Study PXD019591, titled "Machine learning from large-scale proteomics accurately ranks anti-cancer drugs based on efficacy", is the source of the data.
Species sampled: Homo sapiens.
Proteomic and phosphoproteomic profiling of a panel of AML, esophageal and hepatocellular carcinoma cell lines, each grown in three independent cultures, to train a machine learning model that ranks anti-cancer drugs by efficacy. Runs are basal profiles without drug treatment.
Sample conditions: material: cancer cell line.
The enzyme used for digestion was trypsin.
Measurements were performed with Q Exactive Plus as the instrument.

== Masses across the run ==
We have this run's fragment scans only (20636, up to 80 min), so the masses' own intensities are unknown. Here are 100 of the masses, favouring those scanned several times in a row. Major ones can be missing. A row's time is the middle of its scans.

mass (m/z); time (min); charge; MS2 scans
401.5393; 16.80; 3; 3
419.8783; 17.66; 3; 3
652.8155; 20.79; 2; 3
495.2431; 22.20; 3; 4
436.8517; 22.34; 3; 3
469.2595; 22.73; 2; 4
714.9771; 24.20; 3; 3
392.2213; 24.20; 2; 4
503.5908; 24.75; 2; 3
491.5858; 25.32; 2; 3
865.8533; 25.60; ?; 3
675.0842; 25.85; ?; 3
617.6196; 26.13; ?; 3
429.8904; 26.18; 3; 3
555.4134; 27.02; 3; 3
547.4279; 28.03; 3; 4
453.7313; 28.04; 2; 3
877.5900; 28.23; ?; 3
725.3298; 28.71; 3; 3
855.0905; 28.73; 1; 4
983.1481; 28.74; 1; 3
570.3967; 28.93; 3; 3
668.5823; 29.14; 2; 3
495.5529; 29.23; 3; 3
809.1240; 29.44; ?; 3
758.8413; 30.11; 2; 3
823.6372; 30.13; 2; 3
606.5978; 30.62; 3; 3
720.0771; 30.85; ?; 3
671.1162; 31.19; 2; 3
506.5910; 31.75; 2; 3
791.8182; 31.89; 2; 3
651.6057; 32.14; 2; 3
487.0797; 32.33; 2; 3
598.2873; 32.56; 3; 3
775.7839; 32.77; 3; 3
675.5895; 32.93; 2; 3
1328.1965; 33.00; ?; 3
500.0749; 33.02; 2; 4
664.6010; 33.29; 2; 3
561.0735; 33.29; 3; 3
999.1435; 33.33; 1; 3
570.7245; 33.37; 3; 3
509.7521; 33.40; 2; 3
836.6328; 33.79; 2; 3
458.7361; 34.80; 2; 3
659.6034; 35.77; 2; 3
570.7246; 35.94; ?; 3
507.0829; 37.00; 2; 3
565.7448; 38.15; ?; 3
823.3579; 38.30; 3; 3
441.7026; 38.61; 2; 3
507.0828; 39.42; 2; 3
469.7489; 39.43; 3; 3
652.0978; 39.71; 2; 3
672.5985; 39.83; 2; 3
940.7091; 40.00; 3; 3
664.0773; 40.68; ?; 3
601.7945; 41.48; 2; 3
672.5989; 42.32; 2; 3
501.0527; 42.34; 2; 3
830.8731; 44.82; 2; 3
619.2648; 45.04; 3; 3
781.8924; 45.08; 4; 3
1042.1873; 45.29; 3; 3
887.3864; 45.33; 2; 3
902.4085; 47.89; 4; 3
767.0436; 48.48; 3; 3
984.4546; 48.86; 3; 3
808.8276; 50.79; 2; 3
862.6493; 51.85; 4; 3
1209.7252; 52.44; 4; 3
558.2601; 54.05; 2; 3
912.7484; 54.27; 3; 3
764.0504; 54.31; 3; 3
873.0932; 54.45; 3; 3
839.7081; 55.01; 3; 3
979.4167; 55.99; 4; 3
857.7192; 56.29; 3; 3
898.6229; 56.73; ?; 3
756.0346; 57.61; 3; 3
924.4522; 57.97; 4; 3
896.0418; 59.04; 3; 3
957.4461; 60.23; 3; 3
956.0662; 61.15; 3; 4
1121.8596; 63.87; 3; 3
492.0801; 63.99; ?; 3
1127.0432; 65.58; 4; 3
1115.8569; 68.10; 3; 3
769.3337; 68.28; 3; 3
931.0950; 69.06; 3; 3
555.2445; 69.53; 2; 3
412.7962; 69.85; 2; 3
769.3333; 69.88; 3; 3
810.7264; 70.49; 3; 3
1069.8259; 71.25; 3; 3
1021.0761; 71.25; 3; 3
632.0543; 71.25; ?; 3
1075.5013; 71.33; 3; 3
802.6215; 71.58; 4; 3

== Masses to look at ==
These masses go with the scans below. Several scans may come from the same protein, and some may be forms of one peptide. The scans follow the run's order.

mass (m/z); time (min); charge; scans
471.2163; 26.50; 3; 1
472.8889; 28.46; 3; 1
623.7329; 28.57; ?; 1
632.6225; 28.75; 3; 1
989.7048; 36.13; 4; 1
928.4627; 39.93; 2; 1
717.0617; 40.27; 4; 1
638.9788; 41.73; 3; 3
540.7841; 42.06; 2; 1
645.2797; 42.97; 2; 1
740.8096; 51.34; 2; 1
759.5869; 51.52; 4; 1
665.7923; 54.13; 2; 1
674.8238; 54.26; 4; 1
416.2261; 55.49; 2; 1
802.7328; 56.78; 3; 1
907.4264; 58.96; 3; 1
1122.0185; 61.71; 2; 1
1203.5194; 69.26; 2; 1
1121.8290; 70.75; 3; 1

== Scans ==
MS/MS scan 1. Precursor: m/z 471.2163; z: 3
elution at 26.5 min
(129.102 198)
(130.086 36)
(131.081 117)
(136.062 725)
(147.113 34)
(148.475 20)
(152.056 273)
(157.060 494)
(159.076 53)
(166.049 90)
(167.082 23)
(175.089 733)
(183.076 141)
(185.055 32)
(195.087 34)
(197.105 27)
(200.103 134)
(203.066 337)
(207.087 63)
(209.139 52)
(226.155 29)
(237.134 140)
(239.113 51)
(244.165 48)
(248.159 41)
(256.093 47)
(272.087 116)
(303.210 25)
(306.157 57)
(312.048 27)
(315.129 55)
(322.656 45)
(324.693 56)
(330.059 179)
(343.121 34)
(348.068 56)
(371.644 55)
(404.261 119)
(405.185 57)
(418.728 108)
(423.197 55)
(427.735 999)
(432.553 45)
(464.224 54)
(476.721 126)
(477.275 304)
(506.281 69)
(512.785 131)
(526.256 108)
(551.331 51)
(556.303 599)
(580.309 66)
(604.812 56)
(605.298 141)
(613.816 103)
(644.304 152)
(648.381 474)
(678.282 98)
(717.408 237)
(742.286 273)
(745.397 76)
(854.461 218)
Assignments: y7-H3PO4++ (427.735) | y10-H3PO4++ (556.303) | y5 (648.381) | b2 (203.066) | y8-H3PO4++ (477.275) | y6-H3PO4 (717.408) | y7-H3PO4 (854.461) | y10++ (605.298) | int(VH) (237.134) | y9-H3PO4++ (512.785) | y7++ (476.721) | y3 (404.261) | int(SA-CO) (131.081) | b3-H2O (272.087) | y8++ (526.256) | y11-H3PO4++ (613.816) | y5++ (324.693) | int(SA) (159.076) | int(VH-CO) (209.139) | y4 (551.331) | b4-H2O (343.121) | b2-H2O (185.055) | y2 (303.210)
Peptide call: SDSAVHS(ph)PFTKR (99%)

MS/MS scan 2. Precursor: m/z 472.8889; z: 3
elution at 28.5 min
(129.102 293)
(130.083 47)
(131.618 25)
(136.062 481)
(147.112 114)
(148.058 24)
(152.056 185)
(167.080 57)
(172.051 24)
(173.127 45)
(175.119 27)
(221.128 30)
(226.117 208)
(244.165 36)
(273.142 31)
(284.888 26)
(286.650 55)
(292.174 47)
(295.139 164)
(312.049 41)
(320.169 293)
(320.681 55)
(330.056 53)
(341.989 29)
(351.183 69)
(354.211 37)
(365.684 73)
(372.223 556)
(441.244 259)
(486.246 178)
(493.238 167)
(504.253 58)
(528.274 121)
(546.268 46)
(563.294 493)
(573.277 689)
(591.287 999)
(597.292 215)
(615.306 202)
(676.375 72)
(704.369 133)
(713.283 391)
Assignments: b5 (591.287) | b5-H2O (573.277) | y3 (372.223) | a5 (563.294) | y6 (713.283) | y1-H2O (129.102) | b2 (320.169) | y4-H3PO4 (441.244) | int(PQ) (226.117) | y6-H3PO4 (615.306) | b4-H2O (486.246) | b6 (704.369) | y5-H3PO4 (528.274) | y1 (147.112) | a6 (676.375) | b4 (504.253) | a2 (292.174) | y3-H2O (354.211) | y4-H3PO4++ (221.128)
Peptide call: RYPSSISSS(ph)PQK (95%)

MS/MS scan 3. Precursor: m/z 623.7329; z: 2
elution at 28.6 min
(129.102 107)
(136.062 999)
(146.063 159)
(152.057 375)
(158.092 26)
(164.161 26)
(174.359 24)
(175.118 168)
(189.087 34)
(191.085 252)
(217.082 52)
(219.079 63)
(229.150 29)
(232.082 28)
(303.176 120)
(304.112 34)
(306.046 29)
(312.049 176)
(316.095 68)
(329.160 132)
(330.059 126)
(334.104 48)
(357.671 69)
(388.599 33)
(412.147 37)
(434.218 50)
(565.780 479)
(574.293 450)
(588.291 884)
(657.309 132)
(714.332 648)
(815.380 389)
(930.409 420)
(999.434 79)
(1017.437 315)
Assignments: y5 (588.291) | y7-H3PO4 (714.332) | y9-H3PO4 (930.409) | y8-H3PO4 (815.380) | y10-H3PO4 (1017.437) | a2 (191.085) | y1 (175.118) | y6-H3PO4++ (329.160) | y6-H3PO4 (657.309) | y2 (303.176) | y7-H3PO4++ (357.671) | b3-H2O (316.095) | b2 (219.079) | int(DT) (217.082) | y3 (434.218) | b3 (334.104) | int(DT-CO) (189.087) | int(SDT) (304.112) | y1-NH3 (158.092)
Peptide call: MSDTGS(ph)PGMQR (99%)

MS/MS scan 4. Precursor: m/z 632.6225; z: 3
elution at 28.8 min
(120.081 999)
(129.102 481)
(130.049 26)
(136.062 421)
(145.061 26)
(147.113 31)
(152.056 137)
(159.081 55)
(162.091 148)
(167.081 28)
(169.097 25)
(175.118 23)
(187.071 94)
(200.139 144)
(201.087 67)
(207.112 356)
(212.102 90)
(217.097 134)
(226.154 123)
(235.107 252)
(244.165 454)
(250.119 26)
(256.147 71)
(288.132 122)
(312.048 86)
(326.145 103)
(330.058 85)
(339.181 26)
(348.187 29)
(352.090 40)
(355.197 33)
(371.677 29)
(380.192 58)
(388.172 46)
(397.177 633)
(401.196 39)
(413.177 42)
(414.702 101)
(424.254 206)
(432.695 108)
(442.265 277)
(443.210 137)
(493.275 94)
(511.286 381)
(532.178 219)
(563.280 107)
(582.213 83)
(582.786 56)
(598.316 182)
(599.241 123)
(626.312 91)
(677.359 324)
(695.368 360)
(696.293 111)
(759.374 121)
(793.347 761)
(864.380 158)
Assignments: imm. F (120.081) | y7 (793.347) | y7++ (397.177) | y1-H2O (129.102) | y2 (244.165) | y5-H3PO4 (511.286) | y7-H3PO4 (695.368) | a2 (207.112) | y4 (442.265) | b2 (235.107) | y4-H2O (424.254) | y6-H3PO4 (598.316) | y8 (864.380) | int(AK) (200.139) | b9-H2O++ (443.210) | b2-H2O (217.097) | y2-H2O (226.154) | int(PNNSGE) (599.241) | b3-H2O (288.132) | b7 (759.374) | y6 (696.293) | y8++ (432.695) | int(PNN) (326.145) | b8-H2O++ (414.702) | int(GE) (187.071) | int(PN) (212.102) | y5-H3PO4++ (256.147) | int(EA) (201.087) | b7++ (380.192) | y7-H2O++ (388.172) | int(PNNS) (413.177) | int(PSS(ph)) (352.090) | y1 (147.113) | b7-NH3++ (371.677) | y7-H3PO4++ (348.187) | int(SG) (145.061) | int(AP) (169.097)
Peptide call: FSAKPNNSGEAPSS(ph)PTPK (90%) / FSAKPNNSGEAPSSPT(ph)PK (5%)
These differ only in where the modification sits.

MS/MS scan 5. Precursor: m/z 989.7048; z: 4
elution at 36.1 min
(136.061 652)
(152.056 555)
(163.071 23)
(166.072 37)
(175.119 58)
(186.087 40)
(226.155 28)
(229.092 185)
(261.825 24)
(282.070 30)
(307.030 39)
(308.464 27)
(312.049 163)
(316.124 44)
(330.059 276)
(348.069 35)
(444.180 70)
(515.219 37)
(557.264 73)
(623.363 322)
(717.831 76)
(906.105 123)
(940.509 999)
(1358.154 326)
Assignments: y5 (623.363) | b2 (229.092) | y13++ (717.831) | b5 (557.264) | b4 (444.180) | y1 (175.119) | b3 (316.124)
Peptide call: NNSQIASGQNQPQAAAGSHQLSM(ox)GQPHNAAGPS(ph)PHTLR (55%)

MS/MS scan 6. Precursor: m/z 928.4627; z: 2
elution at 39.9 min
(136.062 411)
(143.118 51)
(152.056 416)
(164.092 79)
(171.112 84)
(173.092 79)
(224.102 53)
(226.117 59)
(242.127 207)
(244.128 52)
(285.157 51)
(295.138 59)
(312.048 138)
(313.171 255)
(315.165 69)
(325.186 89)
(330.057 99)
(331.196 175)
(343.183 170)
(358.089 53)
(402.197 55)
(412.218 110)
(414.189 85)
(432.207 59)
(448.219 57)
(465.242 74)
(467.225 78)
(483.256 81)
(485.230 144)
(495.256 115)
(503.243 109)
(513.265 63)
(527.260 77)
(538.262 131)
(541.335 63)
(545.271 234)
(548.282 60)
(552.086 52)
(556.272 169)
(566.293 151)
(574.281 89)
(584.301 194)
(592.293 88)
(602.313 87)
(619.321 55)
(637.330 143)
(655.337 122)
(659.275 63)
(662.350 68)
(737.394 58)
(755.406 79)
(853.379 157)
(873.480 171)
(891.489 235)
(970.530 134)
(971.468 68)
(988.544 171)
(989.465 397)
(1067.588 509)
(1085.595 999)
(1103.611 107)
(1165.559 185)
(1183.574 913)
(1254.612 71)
Assignments: y11-H3PO4 (1085.595) | y11 (1183.574) | y9 (989.465) | y9-H3PO4 (891.489) | b7-H2O (584.301) | y11-H2O (1165.559) | y3 (331.196) | y10-H3PO4 (988.544) | b8-H2O (655.337) | b5-H2O (412.218) | b4-H2O (325.186) | y11++ (592.293) | b7 (602.313) | b2 (171.112) | int(AT) (173.092) | y12 (1254.612) | y9-H2O (971.468) | y5 (541.335) | int(PPSS(ph)PL) (659.275) | b6-H2O (513.265) | int(TAA-H2O) (226.117) | int(TAA) (244.128) | a2 (143.118)
Peptide call: AVATSTAAPPPPSS(ph)PLPSK (70%) / AVATSTAAPPPPS(ph)SPLPSK (20%)
These differ only in where the modification sits.

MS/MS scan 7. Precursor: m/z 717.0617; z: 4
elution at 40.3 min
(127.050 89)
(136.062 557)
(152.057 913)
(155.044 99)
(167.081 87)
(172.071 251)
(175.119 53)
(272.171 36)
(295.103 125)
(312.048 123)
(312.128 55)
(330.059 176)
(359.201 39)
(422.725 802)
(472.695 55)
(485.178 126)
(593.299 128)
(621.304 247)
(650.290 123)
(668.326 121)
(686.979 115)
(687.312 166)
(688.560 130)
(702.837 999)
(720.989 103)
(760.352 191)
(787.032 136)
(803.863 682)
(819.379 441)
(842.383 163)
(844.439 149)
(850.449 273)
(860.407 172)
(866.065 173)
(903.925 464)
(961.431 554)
Assignments: y12++ (702.837) | y7++ (422.725) | y14++ (803.863) | y17++ (961.431) | y16++ (903.925) | y23+++ (819.379) | b2 (172.071) | y11++ (621.304) | y13++ (760.352) | y15++ (860.407) | y18+++ 13C (687.312) | y7 (844.439) | y22+++ (787.032) | y18+++ (686.979) | b2-NH3 (155.044) | b4-H3PO4 (312.128) | y1 (175.119)
Peptide call: GNAS(ph)PGAATHDSLSDYGPQDSRPTPMR (98%)

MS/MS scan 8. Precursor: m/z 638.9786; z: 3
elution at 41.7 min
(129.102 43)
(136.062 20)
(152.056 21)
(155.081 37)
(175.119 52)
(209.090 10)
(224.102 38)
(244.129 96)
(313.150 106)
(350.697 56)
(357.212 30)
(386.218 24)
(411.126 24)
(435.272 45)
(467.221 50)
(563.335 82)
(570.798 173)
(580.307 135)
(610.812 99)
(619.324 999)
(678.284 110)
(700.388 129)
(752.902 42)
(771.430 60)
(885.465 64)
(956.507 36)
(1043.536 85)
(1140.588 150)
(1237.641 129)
Assignments: y11++ (619.324) | y10++ (570.798) | y10 (1140.588) | b6-H3PO4 (580.307) | y5 (700.388) | y11 (1237.641) | b6 (678.284) | b3-H3PO4 (313.150) | y11-NH3++ (610.812) | b2 (244.129) | y9 (1043.536) | y7 (885.465) | y6 (771.430) | y5++ (350.697) | y1 (175.119) | b5-H3PO4 (467.221) | y3 (435.272) | y14++ (752.902) | int(PG) (155.081) | y8 (956.507) | y6++ (386.218) | b3 (411.126)
Peptide call: KDS(ph)PGIPPSANAHQLFR (99%)

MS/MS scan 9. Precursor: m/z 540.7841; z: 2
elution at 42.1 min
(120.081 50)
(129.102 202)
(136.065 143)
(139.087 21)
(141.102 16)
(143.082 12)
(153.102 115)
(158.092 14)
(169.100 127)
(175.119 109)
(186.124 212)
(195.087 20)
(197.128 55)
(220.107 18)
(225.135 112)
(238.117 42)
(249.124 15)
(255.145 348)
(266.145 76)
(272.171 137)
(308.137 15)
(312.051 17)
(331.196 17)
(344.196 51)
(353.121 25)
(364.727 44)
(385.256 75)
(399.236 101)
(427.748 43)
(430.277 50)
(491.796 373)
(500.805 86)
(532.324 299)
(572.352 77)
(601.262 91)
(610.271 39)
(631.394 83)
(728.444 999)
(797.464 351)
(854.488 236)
Assignments: y6 (728.444) | parent-H3PO4++ (491.796) | y7-H3PO4 (797.464) | b3-H3PO4 (255.145) | y4 (532.324) | y8-H3PO4 (854.488) | b2 (186.124) | y2 (272.171) | y1 (175.119) | y7-H3PO4++ (399.236) | y5 (631.394) | y3 (385.256) | int(PV) (197.128) | int(PVF) (344.196) | imm. F (120.081) | y6++ (364.727) | y8-H3PO4++ (427.748) | b3 (353.121) | y1-NH3 (158.092)
Peptide call: KGS(ph)PVFLPR (99%)

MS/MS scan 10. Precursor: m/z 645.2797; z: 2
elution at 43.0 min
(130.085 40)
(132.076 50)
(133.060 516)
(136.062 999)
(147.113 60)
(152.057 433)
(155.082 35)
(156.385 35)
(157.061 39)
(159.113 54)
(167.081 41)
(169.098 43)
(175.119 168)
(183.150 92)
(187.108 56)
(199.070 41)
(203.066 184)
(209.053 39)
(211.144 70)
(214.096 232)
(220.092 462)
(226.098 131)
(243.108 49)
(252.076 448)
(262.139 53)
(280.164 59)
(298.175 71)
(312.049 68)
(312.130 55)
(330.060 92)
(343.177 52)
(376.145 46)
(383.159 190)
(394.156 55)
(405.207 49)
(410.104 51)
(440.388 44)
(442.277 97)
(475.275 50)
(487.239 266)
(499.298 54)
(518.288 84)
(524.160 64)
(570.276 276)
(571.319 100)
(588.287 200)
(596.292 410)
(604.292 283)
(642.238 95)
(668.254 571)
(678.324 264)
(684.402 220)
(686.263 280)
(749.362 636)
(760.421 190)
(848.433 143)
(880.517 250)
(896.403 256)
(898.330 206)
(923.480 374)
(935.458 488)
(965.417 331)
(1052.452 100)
Assignments: b5-H2O (668.254) | y1 (133.060) | y2 (220.092) | parent-H3PO4++ (596.292) | b8-H2O (965.417) | y6 (604.292) | b5 (686.263) | b4-H3PO4 (487.239) | b7 (896.403) | b5-H3PO4 (588.287) | b6-H2O++ (383.159) | y2-NH3 (203.066) | b9-H2O (1052.452) | int(PLS) (298.175) | int(PLS-H2O) (280.164) | y4 (394.156) | b6-H3PO4++ (343.177) | y4-H2O (376.145)
Peptide call: RNS(ph)FTPLSSSN (95%)

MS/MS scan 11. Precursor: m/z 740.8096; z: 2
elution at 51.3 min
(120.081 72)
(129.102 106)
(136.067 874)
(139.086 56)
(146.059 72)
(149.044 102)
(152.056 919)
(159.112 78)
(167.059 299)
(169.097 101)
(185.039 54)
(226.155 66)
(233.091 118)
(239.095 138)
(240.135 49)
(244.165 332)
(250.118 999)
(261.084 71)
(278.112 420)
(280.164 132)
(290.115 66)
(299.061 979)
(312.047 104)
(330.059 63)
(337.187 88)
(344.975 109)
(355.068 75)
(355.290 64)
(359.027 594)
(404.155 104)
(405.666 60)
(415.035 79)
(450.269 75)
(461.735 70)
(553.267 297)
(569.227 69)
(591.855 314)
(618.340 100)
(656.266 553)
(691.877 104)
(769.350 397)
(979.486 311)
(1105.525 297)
Assignments: a2 (250.118) | y6 (656.266) | b2 (278.112) | y7 (769.350) | y2 (244.165) | y9 (979.486) | y11-H3PO4++ (553.267) | y11-H3PO4 (1105.525) | y1-H2O (129.102) | b4-H3PO4 (404.155) | b2-NH3 (261.084) | y5 (569.227) | y2-H2O (226.155)
Peptide call: NYGS(ph)PLISGST(ph)PK (75%) / NYGS(ph)PLISGS(ph)TPK (20%)
These differ only in where the modification sits.

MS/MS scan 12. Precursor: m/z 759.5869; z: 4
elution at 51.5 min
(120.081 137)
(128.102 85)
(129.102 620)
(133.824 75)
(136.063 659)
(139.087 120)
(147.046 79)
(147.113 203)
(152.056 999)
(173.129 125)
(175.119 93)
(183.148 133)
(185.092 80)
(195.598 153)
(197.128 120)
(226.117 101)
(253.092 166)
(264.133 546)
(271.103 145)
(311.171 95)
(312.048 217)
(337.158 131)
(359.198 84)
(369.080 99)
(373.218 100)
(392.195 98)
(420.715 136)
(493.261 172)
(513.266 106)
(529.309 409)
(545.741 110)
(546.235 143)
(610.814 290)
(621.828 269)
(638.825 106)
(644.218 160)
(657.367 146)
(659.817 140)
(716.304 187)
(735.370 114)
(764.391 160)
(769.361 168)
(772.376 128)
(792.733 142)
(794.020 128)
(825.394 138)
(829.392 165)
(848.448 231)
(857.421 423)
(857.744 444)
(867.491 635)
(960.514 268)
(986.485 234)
Assignments: y1-H2O (129.102) | y11++ (621.828) | y7 (848.448) | y1 (147.113) | y8++ (493.261) | y14++ (764.391) | b3-H3PO4 (271.103) | y6 (735.370) | b3 (369.080) | y3 (392.195)
Peptide call: NSS(ph)PPPS(ph)PNKNNNAVDSGIHLTIEMNK (65%) / NS(ph)SPPPS(ph)PNKNNNAVDSGIHLTIEMNK (25%)
These differ only in where the modification sits.

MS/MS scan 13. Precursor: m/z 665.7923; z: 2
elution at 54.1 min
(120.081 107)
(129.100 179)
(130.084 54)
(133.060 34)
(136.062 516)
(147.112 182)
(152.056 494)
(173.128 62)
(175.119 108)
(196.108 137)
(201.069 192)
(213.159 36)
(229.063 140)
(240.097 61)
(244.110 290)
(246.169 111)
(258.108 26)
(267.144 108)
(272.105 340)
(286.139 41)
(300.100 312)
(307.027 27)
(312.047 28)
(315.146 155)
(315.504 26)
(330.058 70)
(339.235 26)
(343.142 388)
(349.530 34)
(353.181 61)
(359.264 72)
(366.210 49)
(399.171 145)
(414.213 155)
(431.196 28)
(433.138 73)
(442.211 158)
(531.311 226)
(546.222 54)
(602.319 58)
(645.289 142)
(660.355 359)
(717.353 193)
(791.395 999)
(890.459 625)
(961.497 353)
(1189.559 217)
Assignments: y7 (791.395) | y8 (890.459) | b4-H3PO4 (343.142) | y6 (660.355) | y9 (961.497) | b3-H3PO4 (272.105) | y5 (531.311) | y1 (147.112) | b5-H3PO4 (442.211) | int(MEGD) (433.138) | y3 (359.264) | y1-NH3 (130.084) | int(GDL) (286.139) | int(LV) (213.159) | int(AVME) (431.196)
Peptide call: AS(ph)MAVMEGDLVK (99%)

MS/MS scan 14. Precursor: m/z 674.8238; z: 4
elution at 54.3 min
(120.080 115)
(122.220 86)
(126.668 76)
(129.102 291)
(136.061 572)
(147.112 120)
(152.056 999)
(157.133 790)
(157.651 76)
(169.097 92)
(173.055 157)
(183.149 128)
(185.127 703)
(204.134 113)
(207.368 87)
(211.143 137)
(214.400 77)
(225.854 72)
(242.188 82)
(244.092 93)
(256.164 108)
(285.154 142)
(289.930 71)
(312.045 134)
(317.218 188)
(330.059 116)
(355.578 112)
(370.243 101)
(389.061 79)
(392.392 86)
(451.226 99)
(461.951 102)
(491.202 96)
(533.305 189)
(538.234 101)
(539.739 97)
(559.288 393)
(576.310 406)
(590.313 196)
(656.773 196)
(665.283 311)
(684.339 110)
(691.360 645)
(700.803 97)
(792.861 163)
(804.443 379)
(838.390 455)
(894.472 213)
Assignments: a2 (157.133) | b2 (185.127) | y7 (691.360) | y8 (804.443) | y1-H2O (129.102) | y6 (590.313) | y3 (317.218) | b16-H3PO4++ (792.861) | y1 (147.112) | y2 (204.134) | b3 (256.164)
Peptide call: ALAPADLMEHHSGS(ph)QGPLLTTGDLGK (45%) / ALAPADLMEHHS(ph)GSQGPLLTTGDLGK (40%)
These differ only in where the modification sits.

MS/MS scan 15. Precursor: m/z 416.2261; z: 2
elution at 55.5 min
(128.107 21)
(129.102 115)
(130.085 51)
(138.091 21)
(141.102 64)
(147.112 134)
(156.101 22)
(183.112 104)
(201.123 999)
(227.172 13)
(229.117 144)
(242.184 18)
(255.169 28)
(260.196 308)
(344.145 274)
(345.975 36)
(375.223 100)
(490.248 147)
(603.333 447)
Assignments: a2 (201.123) | y5 (603.333) | y2 (260.196) | int(IDD) (344.145) | y4 (490.248) | b2 (229.117) | y1 (147.112) | y1-H2O (129.102) | y3 (375.223) | y1-NH3 (130.085) | y2-H2O (242.184)
Peptide call: DLIDDLK (45%) / DLLDDLK (45%)
These differ only by I and L, which have the same mass.

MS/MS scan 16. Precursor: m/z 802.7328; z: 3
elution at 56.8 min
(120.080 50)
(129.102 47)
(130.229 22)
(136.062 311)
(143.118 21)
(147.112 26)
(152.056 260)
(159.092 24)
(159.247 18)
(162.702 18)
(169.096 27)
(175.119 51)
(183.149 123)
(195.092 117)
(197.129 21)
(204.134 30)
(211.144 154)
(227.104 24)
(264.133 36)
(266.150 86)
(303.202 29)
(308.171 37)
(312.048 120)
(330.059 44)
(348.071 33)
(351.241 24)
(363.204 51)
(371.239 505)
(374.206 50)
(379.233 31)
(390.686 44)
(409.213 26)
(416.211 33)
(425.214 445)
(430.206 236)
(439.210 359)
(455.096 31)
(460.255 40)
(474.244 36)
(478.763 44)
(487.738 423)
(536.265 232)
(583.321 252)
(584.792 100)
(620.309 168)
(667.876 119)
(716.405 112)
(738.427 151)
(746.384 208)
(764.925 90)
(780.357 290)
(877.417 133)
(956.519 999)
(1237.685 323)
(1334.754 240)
Assignments: y8 (956.519) | y3 (371.239) | b11-H3PO4++ (487.738) | b10-H3PO4++ (439.210) | y11 (1237.685) | b9-H3PO4 (780.357) | y5 (583.321) | y12 (1334.754) | b12-H3PO4++ (536.265) | y6 (746.384) | b14-H3PO4++ (620.309) | int(LP) (211.144) | b10-H3PO4 (877.417) | int(LP-CO) (183.149) | y12++ (667.876) | y13++ (716.405) | b13-H3PO4++ (584.792) | y14++ (764.925) | int(PPA) (266.150) | y1 (175.119) | int(PPPA) (363.204) | int(PLY) (374.206) | y8++ (478.763) | b9-H3PO4++ (390.686) | int(PPPPA) (460.255) | b3 (308.171) | int(PPAL) (379.233) | int(PA) (169.096) | b4 (409.213) | int(PV) (197.129)
Peptide call: HGLTSGSAS(ph)PPPPALPLYPDPVR (65%) / HGLTSGS(ph)ASPPPPALPLYPDPVR (15%) / HGLTS(ph)GSASPPPPALPLYPDPVR (15%)
These differ only in where the modification sits.

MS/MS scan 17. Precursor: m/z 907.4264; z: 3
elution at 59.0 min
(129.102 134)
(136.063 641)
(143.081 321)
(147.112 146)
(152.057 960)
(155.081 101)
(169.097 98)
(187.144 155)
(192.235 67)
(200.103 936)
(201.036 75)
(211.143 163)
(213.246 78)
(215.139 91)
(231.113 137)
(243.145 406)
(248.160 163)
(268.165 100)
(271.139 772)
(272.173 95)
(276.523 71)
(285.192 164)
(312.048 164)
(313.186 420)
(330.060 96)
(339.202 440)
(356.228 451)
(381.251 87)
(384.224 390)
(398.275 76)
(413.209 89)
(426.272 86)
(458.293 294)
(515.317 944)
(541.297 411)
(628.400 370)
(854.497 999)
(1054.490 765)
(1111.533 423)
Assignments: y8 (854.497) | y5 (515.317) | b3 (200.103) | b4 (271.139) | b21-H3PO4++ (1054.490) | a5 (356.228) | int(AGAL) (313.186) | a4 (243.145) | b5 (384.224) | y6 (628.400) | b2 (143.081) | y4 (458.293) | int(PL) (211.143) | y2 (248.160) | int(LT-CO) (187.144) | y1 (147.112) | y1-H2O (129.102) | int(GP) (155.081) | int(LGP) (268.165) | int(LT) (215.139) | int(LGPL) (381.251)
Peptide call: AAGALLTEGEAC(cam)HMSLSS(ph)PELGPLTK (45%) / AAGALLTEGEAC(cam)HMSLS(ph)SPELGPLTK (20%) / AAGALLTEGEAC(cam)HMS(ph)LSSPELGPLTK (15%)
These differ only in where the modification sits.

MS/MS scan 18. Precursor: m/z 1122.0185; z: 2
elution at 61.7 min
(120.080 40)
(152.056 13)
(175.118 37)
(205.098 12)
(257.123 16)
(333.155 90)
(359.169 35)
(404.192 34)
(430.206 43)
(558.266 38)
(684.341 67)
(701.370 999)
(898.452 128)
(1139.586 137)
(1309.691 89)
Assignments: y6 (701.370) | y12-H3PO4 (1139.586) | y9-H3PO4 (898.452) | b3 (333.155) | y14-H3PO4 (1309.691) | y6-NH3 (684.341) | int(PAFN) (430.206) | imm. F (120.080) | b6-H2O (558.266) | y1 (175.118) | b4 (404.192) | int(GQA) (257.123) | b2 (205.098)
Peptide call: FGQAATMEGIGAIGGT(ph)PPAFNR (90%)

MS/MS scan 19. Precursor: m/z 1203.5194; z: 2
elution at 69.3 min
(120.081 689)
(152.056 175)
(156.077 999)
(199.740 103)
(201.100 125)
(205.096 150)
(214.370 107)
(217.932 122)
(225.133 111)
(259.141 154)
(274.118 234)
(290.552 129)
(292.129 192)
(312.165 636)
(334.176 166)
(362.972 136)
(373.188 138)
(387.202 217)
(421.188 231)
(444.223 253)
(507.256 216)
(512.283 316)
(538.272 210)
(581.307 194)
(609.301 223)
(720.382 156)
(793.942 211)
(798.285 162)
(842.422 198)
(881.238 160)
Assignments: y1 (156.077) | imm. F (120.081) | y3 (312.165) | y5 (512.283) | b3-H2O (274.118) | b4-H2O (421.188) | b6 (609.301) | b5 (538.272) | y8 (842.422) | a6 (581.307) | b3 (292.129) | int(SFV) (334.176) | b2 (205.096)
Peptide call: GFSFVAITSDDES(ph)QAMQTVGVH (45%) / GFSFVAITS(ph)DDESQAMQTVGVH (30%) / GFSFVAIT(ph)SDDESQAMQTVGVH (15%)
These differ only in where the modification sits.

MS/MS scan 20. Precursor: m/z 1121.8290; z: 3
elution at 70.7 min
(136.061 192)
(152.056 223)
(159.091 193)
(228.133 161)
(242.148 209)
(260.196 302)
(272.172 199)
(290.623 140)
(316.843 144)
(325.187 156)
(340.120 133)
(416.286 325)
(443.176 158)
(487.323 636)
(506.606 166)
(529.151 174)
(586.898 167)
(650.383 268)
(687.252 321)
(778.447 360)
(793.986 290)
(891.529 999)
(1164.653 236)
Assignments: y8 (891.529) | y5 (487.323) | y7 (778.447) | y4 (416.286) | y2 (260.196) | y6 (650.383) | y11 (1164.653) | b3 (242.148) | imm. W (159.091) | int(AGV) (228.133) | int(PETD) (443.176) | b4-H3PO4 (325.187)
Peptide call: LGAT(ph)PETDEDLAWDSDNDSSSSVLQYAGVLK (35%) / LGATPETDEDLAWDS(ph)DNDSSSSVLQYAGVLK (15%) / LGATPETDEDLAWDSDNDS(ph)SSSVLQYAGVLK (15%) / LGATPETDEDLAWDSDNDSS(ph)SSVLQYAGVLK (10%)
These differ only in where the modification sits.

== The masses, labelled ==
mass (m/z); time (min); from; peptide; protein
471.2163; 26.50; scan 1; SDSAVHS(ph)PFTKR; UBAP2L
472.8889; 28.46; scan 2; RYPSSISSS(ph)PQK; UBAP2L
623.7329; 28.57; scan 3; MSDTGS(ph)PGMQR; KIF1B
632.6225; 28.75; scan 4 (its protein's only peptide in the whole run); FSAKPNNSGEAPSS(ph)PTPK (site uncertain); LIG3 (rests on one peptide)
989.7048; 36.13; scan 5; NNSQIASGQNQPQAAAGSHQLSM(ox)GQPHNAAGPS(ph)PHTLR (uncertain); ARHGAP17, if the peptide is right
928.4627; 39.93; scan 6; AVATSTAAPPPPSS(ph)PLPSK (site uncertain); UBAP2L
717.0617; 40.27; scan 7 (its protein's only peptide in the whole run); GNAS(ph)PGAATHDSLSDYGPQDSRPTPMR; TCF20 (rests on one peptide)
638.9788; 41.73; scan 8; KDS(ph)PGIPPSANAHQLFR; RPS6KA3
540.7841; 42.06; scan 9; KGS(ph)PVFLPR; CDK12
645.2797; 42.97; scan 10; RNS(ph)FTPLSSSN; PFKFB2
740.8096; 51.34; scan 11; NYGS(ph)PLISGST(ph)PK (site uncertain); MED1
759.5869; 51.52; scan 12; NSS(ph)PPPS(ph)PNKNNNAVDSGIHLTIEMNK (site uncertain); ATP2B1
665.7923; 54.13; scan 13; AS(ph)MAVMEGDLVK; ARHGAP17
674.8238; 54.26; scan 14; ALAPADLMEHHSGS(ph)QGPLLTTGDLGK (site uncertain); MED1
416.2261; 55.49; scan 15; DLIDDLK (I or L uncertain); ANXA5 (or a close relative)
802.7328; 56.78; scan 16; HGLTSGSAS(ph)PPPPALPLYPDPVR (site uncertain); ZNF592
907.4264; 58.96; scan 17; AAGALLTEGEAC(cam)HMSLSS(ph)PELGPLTK (site uncertain); AKAP13
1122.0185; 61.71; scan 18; FGQAATMEGIGAIGGT(ph)PPAFNR; NONO
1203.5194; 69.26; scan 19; GFSFVAITSDDES(ph)QAMQTVGVH (site uncertain); RPS6KA3
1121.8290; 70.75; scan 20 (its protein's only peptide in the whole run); LGAT(ph)PETDEDLAWDSDNDSSSSVLQYAGVLK (only a guess); C19orf47, if the peptide is right (rests on one peptide)

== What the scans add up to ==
- Scans 1, 2 and 6: 3 peptides of Ubiquitin-associated protein 2-like (UBAP2L, Q14157). These scans cover residues 410-421, 441-459 and 601-612 of its 1087 residues.
- Scans 8 and 19: 2 peptides of Ribosomal protein S6 kinase alpha-3 (RPS6KA3, P51812). These scans cover residues 367-405 of its 740 residues.
- Scans 11 and 14: 2 peptides of Mediator of RNA polymerase II transcription subunit 1 (MED1, Q15648). These scans cover residues 940-965 and 1430-1442 of its 1581 residues.